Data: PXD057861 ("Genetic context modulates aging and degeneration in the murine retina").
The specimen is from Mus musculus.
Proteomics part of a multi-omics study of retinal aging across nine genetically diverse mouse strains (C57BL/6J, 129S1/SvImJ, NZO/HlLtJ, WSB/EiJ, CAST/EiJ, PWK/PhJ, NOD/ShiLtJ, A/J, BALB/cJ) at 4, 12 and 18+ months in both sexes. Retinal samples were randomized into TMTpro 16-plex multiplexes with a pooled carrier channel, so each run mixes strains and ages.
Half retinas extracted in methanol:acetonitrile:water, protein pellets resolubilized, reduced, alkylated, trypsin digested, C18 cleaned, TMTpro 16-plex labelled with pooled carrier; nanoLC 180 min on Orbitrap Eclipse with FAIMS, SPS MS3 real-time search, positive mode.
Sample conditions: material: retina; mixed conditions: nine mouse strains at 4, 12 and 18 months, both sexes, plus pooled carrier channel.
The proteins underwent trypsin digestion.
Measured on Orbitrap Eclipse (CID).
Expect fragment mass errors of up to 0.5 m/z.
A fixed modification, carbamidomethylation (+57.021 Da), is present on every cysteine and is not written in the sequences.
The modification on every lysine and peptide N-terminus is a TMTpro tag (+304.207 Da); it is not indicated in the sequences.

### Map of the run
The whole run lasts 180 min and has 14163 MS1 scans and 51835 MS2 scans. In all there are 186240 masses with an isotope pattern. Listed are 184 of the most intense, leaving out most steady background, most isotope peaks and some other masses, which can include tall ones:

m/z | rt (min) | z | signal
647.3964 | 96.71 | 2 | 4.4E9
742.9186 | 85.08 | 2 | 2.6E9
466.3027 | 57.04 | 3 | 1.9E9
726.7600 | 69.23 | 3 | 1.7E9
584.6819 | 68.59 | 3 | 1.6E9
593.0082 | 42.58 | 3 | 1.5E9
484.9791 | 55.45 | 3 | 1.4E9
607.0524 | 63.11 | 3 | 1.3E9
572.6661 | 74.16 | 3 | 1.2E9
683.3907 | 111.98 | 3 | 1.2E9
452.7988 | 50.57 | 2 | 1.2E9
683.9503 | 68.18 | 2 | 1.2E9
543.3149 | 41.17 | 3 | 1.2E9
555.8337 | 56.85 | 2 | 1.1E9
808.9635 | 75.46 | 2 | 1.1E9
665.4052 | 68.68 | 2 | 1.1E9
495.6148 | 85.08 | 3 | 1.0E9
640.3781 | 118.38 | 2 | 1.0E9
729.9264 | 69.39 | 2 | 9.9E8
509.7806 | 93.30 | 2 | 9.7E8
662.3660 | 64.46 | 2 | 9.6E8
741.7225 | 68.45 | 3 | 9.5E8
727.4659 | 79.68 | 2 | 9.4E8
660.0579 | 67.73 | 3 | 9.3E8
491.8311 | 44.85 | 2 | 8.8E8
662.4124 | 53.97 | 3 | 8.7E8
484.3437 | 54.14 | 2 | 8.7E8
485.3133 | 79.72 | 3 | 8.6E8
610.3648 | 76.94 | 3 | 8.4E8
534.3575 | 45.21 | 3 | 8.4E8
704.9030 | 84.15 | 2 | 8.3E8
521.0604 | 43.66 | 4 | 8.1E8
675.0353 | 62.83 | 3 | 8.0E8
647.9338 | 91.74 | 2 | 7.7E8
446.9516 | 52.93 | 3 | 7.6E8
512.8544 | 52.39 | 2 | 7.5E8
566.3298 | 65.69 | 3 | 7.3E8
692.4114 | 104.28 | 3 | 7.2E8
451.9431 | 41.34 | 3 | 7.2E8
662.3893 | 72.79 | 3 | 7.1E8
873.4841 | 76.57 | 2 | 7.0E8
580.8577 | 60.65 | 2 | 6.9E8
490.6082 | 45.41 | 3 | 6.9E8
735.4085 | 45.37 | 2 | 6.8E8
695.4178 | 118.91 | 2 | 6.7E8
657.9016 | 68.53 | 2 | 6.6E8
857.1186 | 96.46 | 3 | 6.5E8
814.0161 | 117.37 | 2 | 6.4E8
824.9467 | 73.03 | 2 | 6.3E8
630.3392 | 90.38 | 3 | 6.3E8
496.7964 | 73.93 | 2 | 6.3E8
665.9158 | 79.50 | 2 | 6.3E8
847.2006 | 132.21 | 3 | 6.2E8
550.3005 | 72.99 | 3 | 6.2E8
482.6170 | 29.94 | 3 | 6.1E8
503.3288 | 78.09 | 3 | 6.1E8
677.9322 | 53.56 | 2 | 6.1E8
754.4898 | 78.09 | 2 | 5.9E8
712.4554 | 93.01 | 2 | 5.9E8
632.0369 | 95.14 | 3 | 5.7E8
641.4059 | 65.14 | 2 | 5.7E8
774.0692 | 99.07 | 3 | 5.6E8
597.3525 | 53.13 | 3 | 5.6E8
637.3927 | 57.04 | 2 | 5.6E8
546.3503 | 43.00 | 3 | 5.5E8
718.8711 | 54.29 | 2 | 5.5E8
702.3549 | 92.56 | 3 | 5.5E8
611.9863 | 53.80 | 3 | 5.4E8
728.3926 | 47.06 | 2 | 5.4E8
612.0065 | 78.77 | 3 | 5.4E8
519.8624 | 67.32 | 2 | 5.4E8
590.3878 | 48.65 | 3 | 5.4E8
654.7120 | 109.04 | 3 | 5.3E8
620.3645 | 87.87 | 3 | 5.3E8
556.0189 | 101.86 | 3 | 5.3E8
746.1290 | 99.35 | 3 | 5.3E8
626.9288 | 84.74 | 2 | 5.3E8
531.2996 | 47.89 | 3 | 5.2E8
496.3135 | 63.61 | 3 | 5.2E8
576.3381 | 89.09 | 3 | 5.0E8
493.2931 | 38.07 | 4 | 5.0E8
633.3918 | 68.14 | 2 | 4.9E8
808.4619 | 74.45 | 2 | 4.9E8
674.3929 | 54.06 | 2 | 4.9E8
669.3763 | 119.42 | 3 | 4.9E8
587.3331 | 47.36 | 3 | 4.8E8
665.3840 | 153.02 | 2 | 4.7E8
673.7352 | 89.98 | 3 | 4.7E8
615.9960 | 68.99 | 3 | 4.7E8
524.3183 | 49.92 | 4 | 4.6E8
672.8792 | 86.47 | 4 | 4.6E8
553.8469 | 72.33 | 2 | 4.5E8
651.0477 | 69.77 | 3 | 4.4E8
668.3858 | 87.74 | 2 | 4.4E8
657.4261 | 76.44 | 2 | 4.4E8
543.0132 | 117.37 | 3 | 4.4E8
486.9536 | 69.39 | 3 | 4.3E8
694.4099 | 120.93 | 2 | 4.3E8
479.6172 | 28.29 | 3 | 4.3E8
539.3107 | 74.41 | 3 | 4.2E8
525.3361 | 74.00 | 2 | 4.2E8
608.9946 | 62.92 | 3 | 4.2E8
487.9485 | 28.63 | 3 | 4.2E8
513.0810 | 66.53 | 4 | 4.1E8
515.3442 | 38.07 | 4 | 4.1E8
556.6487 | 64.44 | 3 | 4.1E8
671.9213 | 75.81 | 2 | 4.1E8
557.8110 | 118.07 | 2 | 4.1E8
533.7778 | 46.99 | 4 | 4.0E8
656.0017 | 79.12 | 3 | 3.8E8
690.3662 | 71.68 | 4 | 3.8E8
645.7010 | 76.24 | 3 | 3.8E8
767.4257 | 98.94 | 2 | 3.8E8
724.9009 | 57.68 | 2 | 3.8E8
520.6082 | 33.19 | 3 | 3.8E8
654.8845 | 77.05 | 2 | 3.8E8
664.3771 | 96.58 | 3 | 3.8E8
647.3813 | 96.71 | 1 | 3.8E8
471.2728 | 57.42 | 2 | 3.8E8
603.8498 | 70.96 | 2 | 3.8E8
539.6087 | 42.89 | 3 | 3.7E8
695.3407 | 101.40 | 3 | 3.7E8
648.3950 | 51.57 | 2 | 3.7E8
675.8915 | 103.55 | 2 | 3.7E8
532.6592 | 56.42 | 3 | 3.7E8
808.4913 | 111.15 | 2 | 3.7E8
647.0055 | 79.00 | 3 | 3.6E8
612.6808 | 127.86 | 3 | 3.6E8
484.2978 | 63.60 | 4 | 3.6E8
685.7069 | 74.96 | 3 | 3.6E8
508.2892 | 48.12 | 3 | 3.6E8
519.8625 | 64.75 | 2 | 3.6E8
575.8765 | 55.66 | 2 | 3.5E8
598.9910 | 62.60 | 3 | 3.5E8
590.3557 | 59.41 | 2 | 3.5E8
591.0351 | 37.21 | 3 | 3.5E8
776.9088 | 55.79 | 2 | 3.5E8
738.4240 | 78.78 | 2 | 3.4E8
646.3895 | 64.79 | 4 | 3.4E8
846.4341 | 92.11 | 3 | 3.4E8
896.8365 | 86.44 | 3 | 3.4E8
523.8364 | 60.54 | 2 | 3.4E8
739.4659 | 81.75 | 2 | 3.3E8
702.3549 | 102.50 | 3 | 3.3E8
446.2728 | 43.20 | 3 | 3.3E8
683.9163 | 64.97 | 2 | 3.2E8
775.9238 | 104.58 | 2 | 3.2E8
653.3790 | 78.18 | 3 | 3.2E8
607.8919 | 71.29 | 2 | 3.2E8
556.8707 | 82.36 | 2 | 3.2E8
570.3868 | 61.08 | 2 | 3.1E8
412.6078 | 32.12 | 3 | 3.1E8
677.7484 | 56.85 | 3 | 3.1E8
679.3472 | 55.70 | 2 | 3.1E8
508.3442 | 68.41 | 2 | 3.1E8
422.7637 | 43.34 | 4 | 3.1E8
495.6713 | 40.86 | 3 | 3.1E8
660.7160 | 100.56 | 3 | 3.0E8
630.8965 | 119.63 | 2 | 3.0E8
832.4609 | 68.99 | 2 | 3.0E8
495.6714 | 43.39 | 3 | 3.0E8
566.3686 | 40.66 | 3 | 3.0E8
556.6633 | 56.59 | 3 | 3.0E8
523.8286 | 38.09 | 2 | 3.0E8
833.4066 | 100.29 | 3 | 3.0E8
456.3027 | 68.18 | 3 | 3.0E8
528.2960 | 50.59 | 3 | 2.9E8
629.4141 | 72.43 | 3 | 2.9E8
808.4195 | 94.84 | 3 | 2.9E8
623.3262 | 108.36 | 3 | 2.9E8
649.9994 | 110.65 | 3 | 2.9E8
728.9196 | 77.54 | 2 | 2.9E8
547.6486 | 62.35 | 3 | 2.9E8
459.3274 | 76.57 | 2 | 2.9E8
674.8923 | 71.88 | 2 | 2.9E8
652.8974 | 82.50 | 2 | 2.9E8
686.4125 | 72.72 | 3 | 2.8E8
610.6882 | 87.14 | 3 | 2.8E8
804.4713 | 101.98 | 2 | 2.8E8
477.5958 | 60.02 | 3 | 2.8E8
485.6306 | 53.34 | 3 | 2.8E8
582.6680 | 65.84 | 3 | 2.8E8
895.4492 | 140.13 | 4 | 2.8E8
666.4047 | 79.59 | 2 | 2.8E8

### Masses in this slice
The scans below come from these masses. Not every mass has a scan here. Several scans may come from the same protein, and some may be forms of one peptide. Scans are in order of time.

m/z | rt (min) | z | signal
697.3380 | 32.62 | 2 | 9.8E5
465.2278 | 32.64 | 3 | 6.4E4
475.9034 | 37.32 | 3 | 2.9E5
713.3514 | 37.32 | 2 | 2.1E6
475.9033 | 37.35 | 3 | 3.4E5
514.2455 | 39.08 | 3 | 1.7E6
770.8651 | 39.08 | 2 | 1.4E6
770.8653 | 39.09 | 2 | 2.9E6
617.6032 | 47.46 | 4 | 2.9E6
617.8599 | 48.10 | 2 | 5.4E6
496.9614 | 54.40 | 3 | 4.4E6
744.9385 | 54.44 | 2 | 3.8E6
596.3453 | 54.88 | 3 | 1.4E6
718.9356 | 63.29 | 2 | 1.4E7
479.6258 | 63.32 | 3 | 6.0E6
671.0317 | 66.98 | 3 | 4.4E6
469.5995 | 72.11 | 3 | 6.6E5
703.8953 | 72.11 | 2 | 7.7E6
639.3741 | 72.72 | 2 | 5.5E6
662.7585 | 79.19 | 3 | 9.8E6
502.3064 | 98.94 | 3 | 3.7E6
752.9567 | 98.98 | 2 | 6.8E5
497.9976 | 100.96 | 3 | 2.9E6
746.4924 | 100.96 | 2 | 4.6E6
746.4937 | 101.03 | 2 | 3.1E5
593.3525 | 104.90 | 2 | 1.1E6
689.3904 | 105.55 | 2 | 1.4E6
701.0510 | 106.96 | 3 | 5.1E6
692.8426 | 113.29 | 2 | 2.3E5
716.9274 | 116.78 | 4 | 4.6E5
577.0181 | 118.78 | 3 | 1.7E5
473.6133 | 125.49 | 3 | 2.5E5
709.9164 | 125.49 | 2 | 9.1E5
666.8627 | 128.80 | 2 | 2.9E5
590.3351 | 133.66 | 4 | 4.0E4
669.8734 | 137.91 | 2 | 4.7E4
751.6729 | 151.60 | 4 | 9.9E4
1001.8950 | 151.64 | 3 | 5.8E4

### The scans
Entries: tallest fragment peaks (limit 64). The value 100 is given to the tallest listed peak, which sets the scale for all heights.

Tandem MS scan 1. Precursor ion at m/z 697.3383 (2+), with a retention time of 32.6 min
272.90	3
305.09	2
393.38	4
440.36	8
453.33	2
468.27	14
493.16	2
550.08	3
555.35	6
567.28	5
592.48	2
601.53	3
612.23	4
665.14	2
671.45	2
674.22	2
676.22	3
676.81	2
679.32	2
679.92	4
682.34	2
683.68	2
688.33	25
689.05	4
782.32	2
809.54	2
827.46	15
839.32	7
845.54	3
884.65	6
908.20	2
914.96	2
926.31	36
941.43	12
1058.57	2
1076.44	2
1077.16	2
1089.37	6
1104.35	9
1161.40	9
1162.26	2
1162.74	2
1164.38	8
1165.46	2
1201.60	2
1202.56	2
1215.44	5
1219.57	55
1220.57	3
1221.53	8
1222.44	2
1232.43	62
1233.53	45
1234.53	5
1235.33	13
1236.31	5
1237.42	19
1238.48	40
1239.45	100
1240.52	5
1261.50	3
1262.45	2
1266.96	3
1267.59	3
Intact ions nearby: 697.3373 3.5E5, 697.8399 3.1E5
Hits:
* YSGSQGGYDR - 99%
What each peak is: a_1 440.36 | y_3 453.33 | b_1 468.27 | y_4-NH3 493.16 | b_2 555.35 | y_5 567.28 | b_3 612.23 | a_4 671.45 | prec-H2O(2+) 688.33 | y_7 782.32 | b_5-H2O 809.54 | b_5 827.46 | y_8 839.32 | y_9 926.31 | b_7 941.43 | b_8 1104.35 | b_9-H2O 1201.60 | b_9-NH3 1202.56 | b_9 1219.57 | b_9 isotope 1220.57

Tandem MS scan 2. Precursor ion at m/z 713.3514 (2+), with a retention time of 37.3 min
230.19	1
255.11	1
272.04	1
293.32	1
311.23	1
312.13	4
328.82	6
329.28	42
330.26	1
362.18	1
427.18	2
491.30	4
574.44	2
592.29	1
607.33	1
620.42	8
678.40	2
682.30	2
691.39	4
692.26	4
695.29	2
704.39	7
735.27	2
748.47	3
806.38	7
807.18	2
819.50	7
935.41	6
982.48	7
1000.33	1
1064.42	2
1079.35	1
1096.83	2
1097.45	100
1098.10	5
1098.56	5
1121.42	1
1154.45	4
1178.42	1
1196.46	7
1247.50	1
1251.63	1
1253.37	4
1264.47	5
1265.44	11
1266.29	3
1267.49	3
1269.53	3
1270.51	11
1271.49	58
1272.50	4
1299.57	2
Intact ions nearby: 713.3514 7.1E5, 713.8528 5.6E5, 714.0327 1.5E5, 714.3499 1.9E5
Hits:
* GEEAGAYDGPR - 99%
What each peak is: y_3-NH3 312.13 | y_3 329.28 | y_4-NH3 427.18 | b_2 491.30 | b_3 620.42 | b_4 691.39 | prec-H2O(2+) 704.39 | b_5 748.47 | y_8 806.38 | y_8 isotope 807.18 | b_6 819.50 | y_9 935.41 | b_7 982.48 | b_8 1097.45 | b_9 1154.45

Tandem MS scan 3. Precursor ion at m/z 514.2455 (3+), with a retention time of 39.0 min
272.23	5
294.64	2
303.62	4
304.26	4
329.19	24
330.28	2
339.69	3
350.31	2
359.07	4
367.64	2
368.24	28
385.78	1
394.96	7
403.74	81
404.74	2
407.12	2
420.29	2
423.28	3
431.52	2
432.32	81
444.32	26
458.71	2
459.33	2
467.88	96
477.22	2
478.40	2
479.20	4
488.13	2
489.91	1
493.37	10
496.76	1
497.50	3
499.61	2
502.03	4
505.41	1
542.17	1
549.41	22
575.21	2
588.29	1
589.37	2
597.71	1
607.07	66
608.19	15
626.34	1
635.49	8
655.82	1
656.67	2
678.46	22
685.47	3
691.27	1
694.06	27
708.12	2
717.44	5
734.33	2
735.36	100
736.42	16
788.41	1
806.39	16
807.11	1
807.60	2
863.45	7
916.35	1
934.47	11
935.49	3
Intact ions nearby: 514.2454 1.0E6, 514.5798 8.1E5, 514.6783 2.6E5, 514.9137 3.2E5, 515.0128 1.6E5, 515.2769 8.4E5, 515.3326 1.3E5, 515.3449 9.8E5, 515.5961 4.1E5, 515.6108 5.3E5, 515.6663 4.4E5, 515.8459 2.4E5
Compared with scan 2, the neutral mass is about 115.03 Da heavier. Shared peaks include that scan's y_3. Moved by the same mass: that scan's b_5 to 863.45 (b_6 here), b_6 to 934.47 (b_7 here).
Hits:
* DGEEAGAYDGPR - 99%
What each peak is: y_2 272.23 | y_3 329.19 | y_6(2+) 339.69 | y_7(2+) 368.24 | y_8(2+) 403.74 | b_1 420.29 | b_6-H2O(2+) 423.28 | b_6(2+) 432.32 | y_4 444.32 | b_7(2+) 467.88 | b_8(2+) 549.41 | b_9(2+) 607.07 | b_10(2+) 635.49 | y_6 678.46 | y_7 or b_4 735.36 | y_8 or b_5 806.39 | b_6 863.45 | b_7 934.47

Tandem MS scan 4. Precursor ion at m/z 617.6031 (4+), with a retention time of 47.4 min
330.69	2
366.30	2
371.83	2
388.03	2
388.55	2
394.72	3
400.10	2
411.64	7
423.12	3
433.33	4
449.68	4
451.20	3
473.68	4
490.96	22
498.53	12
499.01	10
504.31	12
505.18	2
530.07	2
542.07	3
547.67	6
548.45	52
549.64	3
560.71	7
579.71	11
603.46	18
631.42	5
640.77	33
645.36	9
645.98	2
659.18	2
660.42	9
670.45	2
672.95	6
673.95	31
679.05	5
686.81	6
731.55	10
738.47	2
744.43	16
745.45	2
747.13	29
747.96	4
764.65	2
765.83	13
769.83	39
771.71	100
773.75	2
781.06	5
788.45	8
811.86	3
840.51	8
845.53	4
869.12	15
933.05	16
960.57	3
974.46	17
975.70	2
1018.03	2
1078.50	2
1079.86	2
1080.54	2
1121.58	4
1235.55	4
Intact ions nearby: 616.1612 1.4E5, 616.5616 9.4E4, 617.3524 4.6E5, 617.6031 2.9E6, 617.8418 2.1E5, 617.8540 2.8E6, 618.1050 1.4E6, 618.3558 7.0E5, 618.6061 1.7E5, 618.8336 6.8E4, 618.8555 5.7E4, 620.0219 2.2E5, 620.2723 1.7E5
Hits: no confident match

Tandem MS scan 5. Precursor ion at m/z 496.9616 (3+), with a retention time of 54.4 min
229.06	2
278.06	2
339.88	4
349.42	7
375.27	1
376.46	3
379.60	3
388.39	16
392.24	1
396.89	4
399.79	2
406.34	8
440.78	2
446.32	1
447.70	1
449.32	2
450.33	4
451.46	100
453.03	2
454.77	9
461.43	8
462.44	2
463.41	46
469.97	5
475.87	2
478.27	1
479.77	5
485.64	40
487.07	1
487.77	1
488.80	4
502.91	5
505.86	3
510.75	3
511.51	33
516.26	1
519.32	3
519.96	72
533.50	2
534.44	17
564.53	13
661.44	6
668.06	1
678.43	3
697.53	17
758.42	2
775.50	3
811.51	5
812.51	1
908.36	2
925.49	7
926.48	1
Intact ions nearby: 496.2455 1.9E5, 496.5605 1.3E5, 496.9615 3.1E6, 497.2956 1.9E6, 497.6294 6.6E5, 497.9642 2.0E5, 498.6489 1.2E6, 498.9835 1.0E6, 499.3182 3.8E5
Hits:
* ASAYNNLK - 99%
What each peak is: y_3(2+) 339.88 | b_4(2+) 349.42 | b_1 376.46 | y_4(2+) 396.89 | b_5(2+) 406.34 | y_1 451.46 | b_2 or b_6(2+) 463.41 | b_7(2+) 519.96 | b_3 534.44 | y_2 564.53 | y_3-NH3 661.44 | y_3 678.43 | b_4 697.53 | b_5 811.51 | b_5 isotope 812.51 | b_6 925.49 | b_6 isotope 926.48

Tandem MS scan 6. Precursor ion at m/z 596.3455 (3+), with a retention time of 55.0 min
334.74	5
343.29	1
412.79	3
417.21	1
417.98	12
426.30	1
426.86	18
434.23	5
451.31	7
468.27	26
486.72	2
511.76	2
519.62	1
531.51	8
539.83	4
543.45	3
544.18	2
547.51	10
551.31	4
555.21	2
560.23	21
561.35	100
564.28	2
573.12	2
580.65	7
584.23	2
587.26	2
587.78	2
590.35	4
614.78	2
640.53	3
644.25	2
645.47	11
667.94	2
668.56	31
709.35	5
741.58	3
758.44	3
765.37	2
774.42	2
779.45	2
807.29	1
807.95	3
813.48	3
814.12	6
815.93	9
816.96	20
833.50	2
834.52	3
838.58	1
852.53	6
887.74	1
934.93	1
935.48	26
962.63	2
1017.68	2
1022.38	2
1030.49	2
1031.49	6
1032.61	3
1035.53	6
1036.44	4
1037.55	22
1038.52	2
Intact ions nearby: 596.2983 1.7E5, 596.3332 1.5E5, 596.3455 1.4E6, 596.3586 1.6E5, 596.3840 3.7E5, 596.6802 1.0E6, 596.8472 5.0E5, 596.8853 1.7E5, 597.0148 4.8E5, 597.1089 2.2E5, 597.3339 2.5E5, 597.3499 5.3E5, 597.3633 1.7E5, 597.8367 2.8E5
Hits:
* LLHPSPEEEK - 99%
What each peak is: b_3(2+) 334.74 | b_5-H2O(2+) 417.98 | b_5(2+) 426.86 | y_1 451.31 | y_5(2+) 468.27 | b_2 531.51 | b_7(2+) 539.83 | y_7(2+) 560.23 | a_3 640.53 | b_3 668.56 | y_3 709.35 | b_4 765.37 | b_5-H2O 834.52 | b_5 852.53 | y_5 935.48

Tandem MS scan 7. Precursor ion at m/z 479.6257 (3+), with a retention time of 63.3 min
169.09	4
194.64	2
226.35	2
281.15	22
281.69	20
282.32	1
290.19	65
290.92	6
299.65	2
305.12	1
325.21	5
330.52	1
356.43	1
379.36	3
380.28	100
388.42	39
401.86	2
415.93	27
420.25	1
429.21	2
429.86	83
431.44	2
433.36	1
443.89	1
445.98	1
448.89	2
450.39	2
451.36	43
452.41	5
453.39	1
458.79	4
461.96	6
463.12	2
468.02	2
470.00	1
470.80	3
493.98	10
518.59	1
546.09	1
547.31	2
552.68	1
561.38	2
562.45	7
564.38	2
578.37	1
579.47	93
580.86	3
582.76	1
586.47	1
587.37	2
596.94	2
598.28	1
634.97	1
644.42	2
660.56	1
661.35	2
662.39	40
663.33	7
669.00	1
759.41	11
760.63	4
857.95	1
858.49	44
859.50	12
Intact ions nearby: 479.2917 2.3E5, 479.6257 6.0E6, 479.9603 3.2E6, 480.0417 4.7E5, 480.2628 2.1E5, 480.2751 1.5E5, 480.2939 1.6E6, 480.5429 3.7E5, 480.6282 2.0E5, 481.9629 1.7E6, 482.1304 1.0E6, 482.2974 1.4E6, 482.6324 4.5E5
Hits:
* ELDPVQK - 98%
What each peak is: y_2(2+) 290.19 | y_4-H2O(2+) 379.36 | b_4(2+) 380.28 | y_4(2+) 388.42 | b_5(2+) 429.86 | y_1 451.36 | y_1 isotope 452.41 | b_6(2+) 493.98 | y_2-NH3 562.45 | y_2 579.47 | b_3 662.39 | b_3 isotope 663.33 | b_4 759.41 | b_5 858.49 | b_5 isotope 859.50

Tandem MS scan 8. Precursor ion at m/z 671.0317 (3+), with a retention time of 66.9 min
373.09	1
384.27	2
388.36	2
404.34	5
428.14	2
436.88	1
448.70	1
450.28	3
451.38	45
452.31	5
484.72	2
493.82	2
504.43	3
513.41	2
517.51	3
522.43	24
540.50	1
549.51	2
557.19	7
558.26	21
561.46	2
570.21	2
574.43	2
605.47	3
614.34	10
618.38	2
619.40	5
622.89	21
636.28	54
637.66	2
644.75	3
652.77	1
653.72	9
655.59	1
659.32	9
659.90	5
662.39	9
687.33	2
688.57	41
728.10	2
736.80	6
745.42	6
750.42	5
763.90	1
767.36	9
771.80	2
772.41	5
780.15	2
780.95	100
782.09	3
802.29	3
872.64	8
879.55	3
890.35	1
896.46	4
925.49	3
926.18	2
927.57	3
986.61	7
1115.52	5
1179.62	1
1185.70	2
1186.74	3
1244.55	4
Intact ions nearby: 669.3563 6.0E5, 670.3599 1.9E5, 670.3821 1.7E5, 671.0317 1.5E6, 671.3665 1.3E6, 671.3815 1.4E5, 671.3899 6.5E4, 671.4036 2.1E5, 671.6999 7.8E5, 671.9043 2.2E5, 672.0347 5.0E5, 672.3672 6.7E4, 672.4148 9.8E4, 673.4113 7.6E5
Hits:
* VLGNPSNEEMNAK - 99%
What each peak is: b_1 404.34 | y_1 451.38 | y_1 isotope 452.31 | b_2 517.51 | y_2 522.43 | b_8(2+) 558.26 | y_3-NH3 619.40 | b_9(2+) 622.89 | y_3 636.28 | y_9-H2O(2+) or y_9-NH3(2+) 653.72 | y_9(2+) 662.39 | b_4 or b_10(2+) 688.57 | b_11(2+) 745.42 | y_4-NH3 750.42 | y_4 767.36 | b_12(2+) 780.95 | b_6 872.64 | y_5-NH3 879.55 | y_5 896.46 | b_7 986.61 | b_8 1115.52 | b_9 1244.55

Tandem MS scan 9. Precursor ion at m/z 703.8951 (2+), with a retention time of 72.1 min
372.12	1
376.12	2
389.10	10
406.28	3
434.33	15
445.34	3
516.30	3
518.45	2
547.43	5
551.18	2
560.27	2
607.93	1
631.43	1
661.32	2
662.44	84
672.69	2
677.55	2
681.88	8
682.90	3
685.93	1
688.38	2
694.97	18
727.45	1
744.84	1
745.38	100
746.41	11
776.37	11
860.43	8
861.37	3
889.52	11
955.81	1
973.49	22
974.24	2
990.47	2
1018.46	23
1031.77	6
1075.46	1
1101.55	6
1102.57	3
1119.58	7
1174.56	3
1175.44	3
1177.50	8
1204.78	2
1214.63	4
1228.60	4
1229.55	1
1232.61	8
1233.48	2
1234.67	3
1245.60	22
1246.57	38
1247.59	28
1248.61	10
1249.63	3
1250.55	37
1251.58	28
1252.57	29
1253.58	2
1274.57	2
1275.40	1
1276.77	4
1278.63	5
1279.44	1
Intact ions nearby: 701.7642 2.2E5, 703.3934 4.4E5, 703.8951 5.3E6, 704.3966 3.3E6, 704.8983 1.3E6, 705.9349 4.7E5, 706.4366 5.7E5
Hits:
* EIDGGLETLR - 99%
What each peak is: y_3 389.10 | a_1 406.28 | b_1 434.33 | y_4 518.45 | b_2 547.43 | b_3 662.44 | y_6 688.38 | prec-H2O(2+) 694.97 | y_7 745.38 | y_7 isotope 746.41 | b_5 776.37 | y_8 860.43 | y_8 isotope 861.37 | b_6 889.52 | y_9 973.49 | a_7 990.47 | b_7 1018.46 | b_8-H2O 1101.55 | b_8 1119.58 | b_9-H2O 1214.63 | b_9 1232.61 | b_9 isotope 1233.48

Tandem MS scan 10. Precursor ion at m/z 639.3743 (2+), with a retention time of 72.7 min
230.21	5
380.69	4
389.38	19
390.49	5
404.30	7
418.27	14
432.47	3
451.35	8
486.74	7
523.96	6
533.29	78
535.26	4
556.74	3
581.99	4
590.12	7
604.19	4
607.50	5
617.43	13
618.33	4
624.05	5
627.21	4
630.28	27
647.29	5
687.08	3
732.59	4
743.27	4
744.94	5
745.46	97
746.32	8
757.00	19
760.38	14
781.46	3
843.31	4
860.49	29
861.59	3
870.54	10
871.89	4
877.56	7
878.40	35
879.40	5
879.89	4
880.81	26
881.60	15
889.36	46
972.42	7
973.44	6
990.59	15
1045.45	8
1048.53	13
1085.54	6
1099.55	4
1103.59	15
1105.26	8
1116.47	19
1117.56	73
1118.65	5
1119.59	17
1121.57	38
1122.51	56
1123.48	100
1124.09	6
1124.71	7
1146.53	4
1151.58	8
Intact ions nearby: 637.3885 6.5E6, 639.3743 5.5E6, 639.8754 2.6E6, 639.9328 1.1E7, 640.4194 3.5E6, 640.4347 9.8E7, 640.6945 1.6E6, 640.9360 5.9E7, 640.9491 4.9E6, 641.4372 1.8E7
Compared with scan 9, the neutral mass is about 129.04 Da lighter. Recurring here: scan 9's y_3, y_7 and y_8. Moved by the same mass: that scan's b_2 to 418.27 (b_1 here), b_3 to 533.29 (b_2 here), b_5 to 647.29 (b_4 here), b_6 to 760.38 (b_5 here), b_7 to 889.36 (b_6 here).
Hits:
* IDGGLETLR - 99%
What each peak is: y_3 389.38 | y_3 isotope 390.49 | b_1 418.27 | b_2 533.29 | prec-H2O(2+) 630.28 | b_4 647.29 | y_7 745.46 | y_7 isotope 746.32 | b_5 760.38 | y_8-NH3 843.31 | y_8 860.49 | y_8 isotope 861.59 | b_6 889.36 | b_7-H2O 972.42 | b_7 990.59 | b_8-H2O 1085.54 | b_8 1103.59

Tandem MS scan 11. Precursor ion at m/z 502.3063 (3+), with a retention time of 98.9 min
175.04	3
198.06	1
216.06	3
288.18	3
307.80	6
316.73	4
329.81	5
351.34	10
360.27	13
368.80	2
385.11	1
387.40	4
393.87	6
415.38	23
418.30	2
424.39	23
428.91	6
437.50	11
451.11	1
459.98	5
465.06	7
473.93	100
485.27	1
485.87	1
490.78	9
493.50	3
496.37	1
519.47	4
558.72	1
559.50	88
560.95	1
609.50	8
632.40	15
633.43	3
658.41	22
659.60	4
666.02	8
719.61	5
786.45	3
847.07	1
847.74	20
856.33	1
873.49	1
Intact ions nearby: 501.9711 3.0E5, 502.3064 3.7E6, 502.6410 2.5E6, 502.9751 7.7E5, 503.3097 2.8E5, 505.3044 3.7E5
Hits:
* ITLSQVGDVLR - 99%
What each peak is: y_1 175.04 | y_2 288.18 | y_6(2+) 329.81 | b_4(2+) 360.27 | y_3 387.40 | y_7(2+) 393.87 | b_5-H2O(2+) 415.38 | b_1 418.30 | b_5(2+) 424.39 | y_8(2+) 437.50 | b_6-H2O(2+) 465.06 | b_6(2+) 473.93 | b_7-H2O(2+) 493.50 | b_2 519.47 | y_5 559.50 | b_9(2+) 609.50 | b_3 632.40 | b_3 isotope 633.43 | y_6 658.41 | y_6 isotope 659.60 | b_10(2+) 666.02 | b_4 719.61 | y_7 786.45 | b_5 847.74

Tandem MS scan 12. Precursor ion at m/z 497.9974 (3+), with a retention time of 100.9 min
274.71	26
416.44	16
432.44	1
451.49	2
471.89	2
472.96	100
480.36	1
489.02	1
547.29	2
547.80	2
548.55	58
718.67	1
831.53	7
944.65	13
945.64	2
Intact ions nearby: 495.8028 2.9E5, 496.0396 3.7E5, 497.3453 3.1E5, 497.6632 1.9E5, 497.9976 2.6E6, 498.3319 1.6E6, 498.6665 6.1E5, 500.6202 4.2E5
Hits:
* VNISLLPK - 99%
What each peak is: y_2(2+) 274.71 | b_5(2+) 416.44 | y_1 451.49 | b_6(2+) 472.96 | y_2 548.55 | b_4 718.67 | b_5 831.53 | b_6 944.65 | b_6 isotope 945.64

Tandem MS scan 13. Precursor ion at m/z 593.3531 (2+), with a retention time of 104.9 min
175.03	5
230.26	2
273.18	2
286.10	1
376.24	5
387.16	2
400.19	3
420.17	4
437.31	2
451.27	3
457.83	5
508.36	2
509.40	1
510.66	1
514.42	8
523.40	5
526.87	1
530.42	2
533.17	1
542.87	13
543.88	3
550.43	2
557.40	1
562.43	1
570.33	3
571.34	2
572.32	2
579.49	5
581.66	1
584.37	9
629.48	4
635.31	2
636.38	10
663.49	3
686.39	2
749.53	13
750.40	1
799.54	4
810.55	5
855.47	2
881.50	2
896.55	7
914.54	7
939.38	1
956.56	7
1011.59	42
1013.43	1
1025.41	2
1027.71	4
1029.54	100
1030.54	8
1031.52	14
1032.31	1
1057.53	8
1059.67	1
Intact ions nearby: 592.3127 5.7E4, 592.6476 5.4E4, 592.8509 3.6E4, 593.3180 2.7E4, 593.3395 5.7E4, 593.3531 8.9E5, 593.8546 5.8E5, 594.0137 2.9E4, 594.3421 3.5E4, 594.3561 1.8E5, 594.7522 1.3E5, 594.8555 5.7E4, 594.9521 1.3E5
Hits:
* AFLLFDR - 99%
What each peak is: y_1 175.03 | b_1 376.24 | y_3-NH3 420.17 | b_2 523.40 | prec-H2O(2+) 584.37 | b_3 636.38 | y_5 663.49 | b_4 749.53 | b_4 isotope 750.40 | y_6 810.55 | b_5 896.55 | b_6 1011.59

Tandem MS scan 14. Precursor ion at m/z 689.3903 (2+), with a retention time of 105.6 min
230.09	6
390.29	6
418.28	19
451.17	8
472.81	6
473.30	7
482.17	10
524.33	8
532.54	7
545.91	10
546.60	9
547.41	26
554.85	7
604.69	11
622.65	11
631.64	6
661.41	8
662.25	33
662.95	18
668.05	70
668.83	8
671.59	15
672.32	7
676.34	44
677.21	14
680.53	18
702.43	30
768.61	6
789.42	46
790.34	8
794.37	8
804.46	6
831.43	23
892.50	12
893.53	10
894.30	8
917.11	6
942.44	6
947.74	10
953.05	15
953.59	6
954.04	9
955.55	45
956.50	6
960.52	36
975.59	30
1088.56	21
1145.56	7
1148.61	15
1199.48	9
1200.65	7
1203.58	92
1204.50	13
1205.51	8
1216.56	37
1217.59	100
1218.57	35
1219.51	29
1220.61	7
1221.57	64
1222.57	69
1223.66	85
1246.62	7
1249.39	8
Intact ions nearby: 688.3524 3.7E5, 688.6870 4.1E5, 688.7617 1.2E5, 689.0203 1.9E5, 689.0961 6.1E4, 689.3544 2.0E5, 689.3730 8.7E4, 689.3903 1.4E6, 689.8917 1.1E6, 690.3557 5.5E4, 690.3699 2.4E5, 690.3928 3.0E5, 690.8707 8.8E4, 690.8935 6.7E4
Hits:
* LEELWLDR - 99%
What each peak is: a_1 390.29 | b_1 418.28 | b_2 547.41 | b_3 676.34 | b_3 isotope 677.21 | prec-H2O(2+) 680.53 | y_5 702.43 | b_4 789.42 | b_4 isotope 790.34 | y_6 831.43 | y_7-H2O 942.44 | y_7 960.52 | b_5 975.59 | b_6 1088.56 | b_7 1203.58 | b_7 isotope 1204.50

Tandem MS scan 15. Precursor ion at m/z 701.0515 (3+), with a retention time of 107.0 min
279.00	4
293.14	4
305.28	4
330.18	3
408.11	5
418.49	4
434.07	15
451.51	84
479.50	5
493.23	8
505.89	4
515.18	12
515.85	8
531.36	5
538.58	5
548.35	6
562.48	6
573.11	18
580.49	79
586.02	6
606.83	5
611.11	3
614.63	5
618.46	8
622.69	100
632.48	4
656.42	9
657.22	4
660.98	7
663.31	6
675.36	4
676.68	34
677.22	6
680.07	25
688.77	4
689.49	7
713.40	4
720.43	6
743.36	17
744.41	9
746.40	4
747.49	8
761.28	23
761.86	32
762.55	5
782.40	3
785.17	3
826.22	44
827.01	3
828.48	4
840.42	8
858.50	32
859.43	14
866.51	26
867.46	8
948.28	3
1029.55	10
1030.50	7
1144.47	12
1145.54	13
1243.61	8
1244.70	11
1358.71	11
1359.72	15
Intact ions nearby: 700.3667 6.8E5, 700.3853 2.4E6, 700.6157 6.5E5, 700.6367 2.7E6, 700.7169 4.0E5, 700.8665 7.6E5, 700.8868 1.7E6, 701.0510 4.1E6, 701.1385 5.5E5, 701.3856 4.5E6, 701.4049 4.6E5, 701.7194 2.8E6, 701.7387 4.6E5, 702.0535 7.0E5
Hits:
* LLTAYYDVDYEK - 99%
What each peak is: b_1 418.49 | y_1 451.51 | y_5(2+) 479.50 | b_6(2+) 515.18 | b_2 531.36 | y_2-H2O 562.48 | b_7(2+) 573.11 | y_2 580.49 | y_7(2+) 618.46 | b_8(2+) 622.69 | b_3 632.48 | b_9(2+) 680.07 | y_3 743.36 | y_3 isotope 744.41 | b_10(2+) 761.86 | b_11(2+) 826.22 | y_4-H2O 840.42 | y_4 858.50 | y_4 isotope 859.43 | b_5 866.51 | b_5 isotope 867.46 | b_6 1029.55 | b_6 isotope 1030.50 | b_7 1144.47 | b_8 1243.61 | b_9 1358.71

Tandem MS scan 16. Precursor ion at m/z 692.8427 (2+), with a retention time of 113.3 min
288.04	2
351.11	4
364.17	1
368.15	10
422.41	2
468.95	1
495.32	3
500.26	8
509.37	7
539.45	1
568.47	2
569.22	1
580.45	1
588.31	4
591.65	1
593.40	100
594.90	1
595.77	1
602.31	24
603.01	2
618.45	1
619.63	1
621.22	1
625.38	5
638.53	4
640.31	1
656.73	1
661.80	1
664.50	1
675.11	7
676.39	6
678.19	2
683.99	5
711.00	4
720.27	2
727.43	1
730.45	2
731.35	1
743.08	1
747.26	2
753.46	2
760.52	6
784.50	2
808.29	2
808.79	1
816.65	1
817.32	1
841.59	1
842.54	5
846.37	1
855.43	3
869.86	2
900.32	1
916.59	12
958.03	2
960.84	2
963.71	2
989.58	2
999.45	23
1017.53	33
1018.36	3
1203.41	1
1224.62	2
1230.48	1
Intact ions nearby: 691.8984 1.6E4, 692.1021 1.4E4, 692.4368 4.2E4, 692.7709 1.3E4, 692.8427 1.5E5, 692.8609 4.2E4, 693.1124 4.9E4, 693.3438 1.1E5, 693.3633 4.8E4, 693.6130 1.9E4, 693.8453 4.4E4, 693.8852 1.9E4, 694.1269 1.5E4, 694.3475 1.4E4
Hits:
* YAVDYTWY - 99%
What each peak is: y_2 368.15 | b_3 638.53 | prec-H2O(2+) 683.99 | y_5 747.26 | b_4 753.46 | b_5 916.59 | a_6 989.58 | b_6-H2O 999.45 | b_6 1017.53 | b_6 isotope 1018.36

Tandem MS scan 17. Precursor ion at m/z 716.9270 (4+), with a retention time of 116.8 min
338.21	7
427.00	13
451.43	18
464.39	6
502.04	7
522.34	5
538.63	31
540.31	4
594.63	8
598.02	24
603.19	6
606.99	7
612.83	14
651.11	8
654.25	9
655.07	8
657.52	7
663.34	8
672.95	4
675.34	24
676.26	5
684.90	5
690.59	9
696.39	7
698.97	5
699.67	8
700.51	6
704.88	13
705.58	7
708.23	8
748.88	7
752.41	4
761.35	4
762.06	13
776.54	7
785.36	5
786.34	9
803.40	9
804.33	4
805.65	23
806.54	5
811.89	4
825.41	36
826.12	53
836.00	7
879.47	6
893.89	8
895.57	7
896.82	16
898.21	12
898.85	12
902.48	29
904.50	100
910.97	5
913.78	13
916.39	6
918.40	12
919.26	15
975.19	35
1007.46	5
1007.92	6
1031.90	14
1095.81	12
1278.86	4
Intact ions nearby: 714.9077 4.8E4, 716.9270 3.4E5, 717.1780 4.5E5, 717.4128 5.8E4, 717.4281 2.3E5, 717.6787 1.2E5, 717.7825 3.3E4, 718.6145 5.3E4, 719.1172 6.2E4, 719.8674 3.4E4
Hits:
* KDNIDITLQWLIQHSK - 99%
What each peak is: y_3(2+) 338.21 | b_2(2+) 427.00 | y_1 451.43 | y_2 538.63 | b_4(2+) 540.31 | b_5(2+) 598.02 | y_3 675.34 | y_3 isotope 676.26 | b_7(2+) 704.88 | y_4 803.40 | y_4 isotope 804.33 | b_15(3+) 805.65 | b_9(2+) 825.41 | y_11(2+) 836.00 | y_12(2+) 893.89 | b_10(2+) 918.40 | b_11(2+) 975.19 | b_12(2+) 1031.90 | b_13(2+) 1095.81

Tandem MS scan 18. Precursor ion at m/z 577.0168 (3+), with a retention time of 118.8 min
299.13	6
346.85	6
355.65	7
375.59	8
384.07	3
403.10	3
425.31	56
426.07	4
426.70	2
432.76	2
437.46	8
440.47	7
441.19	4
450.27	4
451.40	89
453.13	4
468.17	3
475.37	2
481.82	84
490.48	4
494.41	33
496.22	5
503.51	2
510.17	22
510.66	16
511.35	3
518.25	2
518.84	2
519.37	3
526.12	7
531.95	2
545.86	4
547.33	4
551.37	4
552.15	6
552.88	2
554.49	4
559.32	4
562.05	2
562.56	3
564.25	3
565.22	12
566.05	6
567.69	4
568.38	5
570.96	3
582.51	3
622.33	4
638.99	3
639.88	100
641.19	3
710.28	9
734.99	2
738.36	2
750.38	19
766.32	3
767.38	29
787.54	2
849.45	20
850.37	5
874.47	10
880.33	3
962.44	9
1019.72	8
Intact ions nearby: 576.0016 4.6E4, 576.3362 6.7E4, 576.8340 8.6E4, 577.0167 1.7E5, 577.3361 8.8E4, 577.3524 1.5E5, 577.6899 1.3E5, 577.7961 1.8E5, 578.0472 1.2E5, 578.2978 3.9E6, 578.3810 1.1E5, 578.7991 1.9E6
Hits:
* GIFQVLGQMK - 99%
What each peak is: b_5(2+) 425.31 | y_1 451.40 | b_2 475.37 | b_6(2+) 481.82 | b_7(2+) 510.17 | y_2-NH3 or b_8-H2O(2+) 565.22 | b_3 622.33 | b_9(2+) 639.88 | y_3 710.28 | b_4 750.38 | y_4 767.38 | b_5 849.45 | b_5 isotope 850.37 | y_5 880.33 | b_6 962.44

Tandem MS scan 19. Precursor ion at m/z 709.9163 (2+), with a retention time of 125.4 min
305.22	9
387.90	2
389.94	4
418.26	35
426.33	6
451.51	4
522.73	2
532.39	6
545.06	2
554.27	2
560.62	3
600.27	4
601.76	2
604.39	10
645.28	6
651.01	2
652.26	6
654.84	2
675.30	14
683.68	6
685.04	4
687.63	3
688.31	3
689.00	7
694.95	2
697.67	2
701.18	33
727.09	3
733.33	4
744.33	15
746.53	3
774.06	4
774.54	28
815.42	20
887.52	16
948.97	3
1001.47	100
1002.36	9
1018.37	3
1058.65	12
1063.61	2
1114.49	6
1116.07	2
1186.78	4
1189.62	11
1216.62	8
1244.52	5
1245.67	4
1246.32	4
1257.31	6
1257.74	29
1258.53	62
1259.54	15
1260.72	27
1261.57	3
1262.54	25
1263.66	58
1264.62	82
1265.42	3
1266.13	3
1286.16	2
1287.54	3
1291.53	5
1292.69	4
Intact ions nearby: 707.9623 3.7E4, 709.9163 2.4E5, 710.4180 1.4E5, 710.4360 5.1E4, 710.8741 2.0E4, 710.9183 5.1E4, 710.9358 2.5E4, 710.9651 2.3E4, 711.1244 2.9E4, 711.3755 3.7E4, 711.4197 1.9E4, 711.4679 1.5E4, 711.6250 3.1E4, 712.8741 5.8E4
Hits:
* LWAVLNGWR - 99%
What each peak is: b_1 or y_3 418.26 | b_2 604.39 | y_5 645.28 | b_3 675.30 | prec-H2O(2+) 701.18 | y_6 744.33 | b_4 774.54 | y_7 815.42 | b_5 887.52 | y_8 1001.47 | y_8 isotope 1002.36 | b_7 1058.65 | a_8 1216.62

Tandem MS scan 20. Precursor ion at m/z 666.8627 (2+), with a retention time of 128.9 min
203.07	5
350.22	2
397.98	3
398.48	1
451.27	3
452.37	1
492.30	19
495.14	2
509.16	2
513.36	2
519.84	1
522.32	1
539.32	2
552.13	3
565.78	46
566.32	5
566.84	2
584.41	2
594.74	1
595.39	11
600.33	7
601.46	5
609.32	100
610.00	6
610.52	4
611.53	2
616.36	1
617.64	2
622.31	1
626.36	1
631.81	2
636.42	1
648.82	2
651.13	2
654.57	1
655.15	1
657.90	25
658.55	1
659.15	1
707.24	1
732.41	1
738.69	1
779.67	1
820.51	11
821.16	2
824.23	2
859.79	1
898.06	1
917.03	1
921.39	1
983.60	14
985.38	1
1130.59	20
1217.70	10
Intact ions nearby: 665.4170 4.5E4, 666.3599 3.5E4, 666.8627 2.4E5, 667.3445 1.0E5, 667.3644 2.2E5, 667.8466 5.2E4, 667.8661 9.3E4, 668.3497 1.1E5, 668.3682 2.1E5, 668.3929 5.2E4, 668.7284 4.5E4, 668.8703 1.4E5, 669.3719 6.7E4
Hits:
* GFPTIYFSP - 99%
What each peak is: y_2 203.07 | y_3 350.22 | b_2-NH3 492.30 | y_4 513.36 | prec-H2O(2+) 657.90 | b_5 820.51 | b_6 983.60 | b_7 1130.59 | b_8 1217.70

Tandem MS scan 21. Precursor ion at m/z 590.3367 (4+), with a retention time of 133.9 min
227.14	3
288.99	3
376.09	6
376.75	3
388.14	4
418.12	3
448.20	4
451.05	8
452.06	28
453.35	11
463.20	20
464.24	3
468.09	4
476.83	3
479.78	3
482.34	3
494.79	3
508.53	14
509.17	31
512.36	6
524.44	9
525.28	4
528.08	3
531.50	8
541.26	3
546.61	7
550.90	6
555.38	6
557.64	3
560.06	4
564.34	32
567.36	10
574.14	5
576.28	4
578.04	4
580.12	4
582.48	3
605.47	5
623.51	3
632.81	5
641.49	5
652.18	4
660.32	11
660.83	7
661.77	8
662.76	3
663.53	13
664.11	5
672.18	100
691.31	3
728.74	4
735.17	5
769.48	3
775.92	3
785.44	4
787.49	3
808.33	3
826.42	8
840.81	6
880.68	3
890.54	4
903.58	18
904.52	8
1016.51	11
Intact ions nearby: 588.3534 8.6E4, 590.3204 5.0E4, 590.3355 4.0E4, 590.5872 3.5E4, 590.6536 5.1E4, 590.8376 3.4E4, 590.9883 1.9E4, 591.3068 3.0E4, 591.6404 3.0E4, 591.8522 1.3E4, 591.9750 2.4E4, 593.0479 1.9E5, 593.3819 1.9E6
Hits:
* IIEENIPELLSLNLSSNR - 99%
What each peak is: y_3 376.09 | y_4 463.20 | y_4 isotope 464.24 | b_6(2+) 509.17 | b_2 531.50 | y_5 576.28 | y_11(2+) 623.51 | b_3 660.32 | y_12(2+) 672.18 | y_8 890.54 | b_5 903.58 | b_5 isotope 904.52 | b_6 1016.51

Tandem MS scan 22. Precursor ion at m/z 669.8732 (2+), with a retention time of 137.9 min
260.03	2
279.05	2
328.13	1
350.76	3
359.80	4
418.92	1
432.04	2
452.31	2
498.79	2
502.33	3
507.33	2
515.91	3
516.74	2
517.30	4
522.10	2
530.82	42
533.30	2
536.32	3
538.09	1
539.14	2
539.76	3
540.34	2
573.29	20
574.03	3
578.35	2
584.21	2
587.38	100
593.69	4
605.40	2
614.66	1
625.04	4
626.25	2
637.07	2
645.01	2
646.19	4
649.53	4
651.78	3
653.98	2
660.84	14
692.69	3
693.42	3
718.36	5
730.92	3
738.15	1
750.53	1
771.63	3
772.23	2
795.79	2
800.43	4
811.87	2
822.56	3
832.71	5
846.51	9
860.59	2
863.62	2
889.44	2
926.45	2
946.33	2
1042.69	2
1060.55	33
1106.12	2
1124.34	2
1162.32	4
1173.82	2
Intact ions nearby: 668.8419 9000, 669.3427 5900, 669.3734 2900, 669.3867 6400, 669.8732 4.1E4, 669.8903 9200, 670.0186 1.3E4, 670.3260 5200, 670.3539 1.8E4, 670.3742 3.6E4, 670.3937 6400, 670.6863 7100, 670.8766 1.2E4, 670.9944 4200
Hits:
* LVEWGGGGIF - 99%
What each peak is: y_6 507.33 | b_2 517.30 | prec-H2O(2+) 660.84 | y_7 693.42 | y_8 822.56 | b_4 832.71 | b_8 1060.55 | b_9 1173.82

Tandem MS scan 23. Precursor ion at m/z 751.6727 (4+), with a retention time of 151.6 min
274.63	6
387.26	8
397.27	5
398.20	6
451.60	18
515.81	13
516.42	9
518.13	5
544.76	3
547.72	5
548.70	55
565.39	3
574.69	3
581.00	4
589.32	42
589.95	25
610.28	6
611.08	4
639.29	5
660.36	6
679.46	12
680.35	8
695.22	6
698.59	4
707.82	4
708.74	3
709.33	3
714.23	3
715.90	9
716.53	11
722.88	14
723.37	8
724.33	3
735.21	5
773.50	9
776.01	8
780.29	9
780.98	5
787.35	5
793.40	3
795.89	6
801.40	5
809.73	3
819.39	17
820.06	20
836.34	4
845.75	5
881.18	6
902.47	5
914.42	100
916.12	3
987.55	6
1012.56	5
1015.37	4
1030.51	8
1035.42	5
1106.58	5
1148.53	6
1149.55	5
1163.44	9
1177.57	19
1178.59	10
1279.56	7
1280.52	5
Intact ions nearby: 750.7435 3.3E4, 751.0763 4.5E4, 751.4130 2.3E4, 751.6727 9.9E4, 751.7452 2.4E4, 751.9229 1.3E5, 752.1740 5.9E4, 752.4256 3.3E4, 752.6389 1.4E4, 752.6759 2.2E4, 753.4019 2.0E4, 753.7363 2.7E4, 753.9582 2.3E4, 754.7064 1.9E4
Hits:
* NQLLEQFPGIEPWLNQIMPK - 99%
What each peak is: b_6(2+) 515.81 | y_2 548.70 | b_7(2+) 589.32 | b_3 660.36 | y_3 679.46 | y_9(2+) 715.90 | b_10(2+) 722.88 | b_4 773.50 | y_10(2+) 780.29 | b_5 902.47 | y_13(2+) 914.42 | y_14(2+) 987.55 | b_6-H2O 1012.56 | b_6 1030.51 | b_16(2+) 1106.58 | b_17(2+) 1163.44 | b_7 1177.57 | b_7 isotope 1178.59

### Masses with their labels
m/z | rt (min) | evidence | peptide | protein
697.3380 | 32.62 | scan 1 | YSGSQGGYDR | Rbm3
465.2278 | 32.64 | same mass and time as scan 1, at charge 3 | YSGSQGGYDR | Rbm3
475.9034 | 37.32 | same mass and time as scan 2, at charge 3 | GEEAGAYDGPR | Pdia3
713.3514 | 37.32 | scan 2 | GEEAGAYDGPR | Pdia3
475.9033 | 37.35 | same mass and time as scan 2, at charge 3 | GEEAGAYDGPR | Pdia3
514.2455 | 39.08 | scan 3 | DGEEAGAYDGPR | Pdia3
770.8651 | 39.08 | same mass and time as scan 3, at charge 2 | DGEEAGAYDGPR | Pdia3
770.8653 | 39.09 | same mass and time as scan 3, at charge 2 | DGEEAGAYDGPR | Pdia3
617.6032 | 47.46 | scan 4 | not assigned | -
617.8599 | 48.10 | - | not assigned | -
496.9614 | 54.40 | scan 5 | ASAYNNLK | Atp6v1c1
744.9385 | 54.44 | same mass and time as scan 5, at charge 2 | ASAYNNLK | Atp6v1c1
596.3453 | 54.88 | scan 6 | LLHPSPEEEK | Rps27
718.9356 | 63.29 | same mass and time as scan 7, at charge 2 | ELDPVQK | Atp5pf
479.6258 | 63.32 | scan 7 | ELDPVQK | Atp5pf
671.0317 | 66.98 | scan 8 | VLGNPSNEEMNAK | Myl1
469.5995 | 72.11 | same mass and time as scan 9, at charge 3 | EIDGGLETLR | Etfb
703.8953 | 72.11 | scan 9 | EIDGGLETLR | Etfb
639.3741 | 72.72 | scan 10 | IDGGLETLR | Etfb
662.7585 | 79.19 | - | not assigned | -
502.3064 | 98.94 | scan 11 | ITLSQVGDVLR | Myl1
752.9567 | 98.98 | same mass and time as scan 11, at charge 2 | ITLSQVGDVLR | Myl1
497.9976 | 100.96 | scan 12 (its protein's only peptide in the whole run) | VNISLLPK | Gnptab (rests on one peptide)
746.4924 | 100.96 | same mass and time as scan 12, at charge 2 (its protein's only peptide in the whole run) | VNISLLPK | Gnptab (rests on one peptide)
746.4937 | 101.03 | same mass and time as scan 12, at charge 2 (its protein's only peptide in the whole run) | VNISLLPK | Gnptab (rests on one peptide)
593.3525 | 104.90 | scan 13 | AFLLFDR | Myl1 (or a close relative)
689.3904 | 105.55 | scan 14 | LEELWLDR | Nxf1
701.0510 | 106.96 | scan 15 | LLTAYYDVDYEK | Pdia3
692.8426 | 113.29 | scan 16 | YAVDYTWY | Ap2a2
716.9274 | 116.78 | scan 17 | KDNIDITLQWLIQHSK | Arl8b (or a close relative)
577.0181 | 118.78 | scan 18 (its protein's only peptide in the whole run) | GIFQVLGQMK | Tcp11 (rests on one peptide)
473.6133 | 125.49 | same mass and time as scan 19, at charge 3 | LWAVLNGWR | Sri
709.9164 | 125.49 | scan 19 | LWAVLNGWR | Sri
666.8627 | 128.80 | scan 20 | GFPTIYFSP | Pdia3
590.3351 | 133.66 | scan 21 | IIEENIPELLSLNLSSNR | Nxf1
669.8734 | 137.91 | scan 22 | LVEWGGGGIF | Phf1
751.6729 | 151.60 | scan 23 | NQLLEQFPGIEPWLNQIMPK | Mcts1
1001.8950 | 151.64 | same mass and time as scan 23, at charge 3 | NQLLEQFPGIEPWLNQIMPK | Mcts1

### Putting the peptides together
- Scans 2, 3, 15 and 20: 4 peptides of Protein disulfide-isomerase A3 (Pdia3, P27773). These scans cover residues 108-119, 260-271 and 449-457 of its 505 residues.
- Scans 8, 11 and 13: 3 peptides of Myosin light chain 1/3, skeletal muscle isoform (Myl1, P05977). These scans cover residues 52-58, 64-74 and 88-100 of its 188 residues. 1 of the peptides could also come from a close relative.
- Scans 9 and 10: 2 peptides of Electron transfer flavoprotein subunit beta (Etfb, Q9DCW4). These scans cover residues 165-174 of its 255 residues.
- Scans 14 and 21: 2 peptides of Nuclear RNA export factor 1 (Nxf1, Q99JX7). These scans cover residues 258-275 and 316-323 of its 618 residues.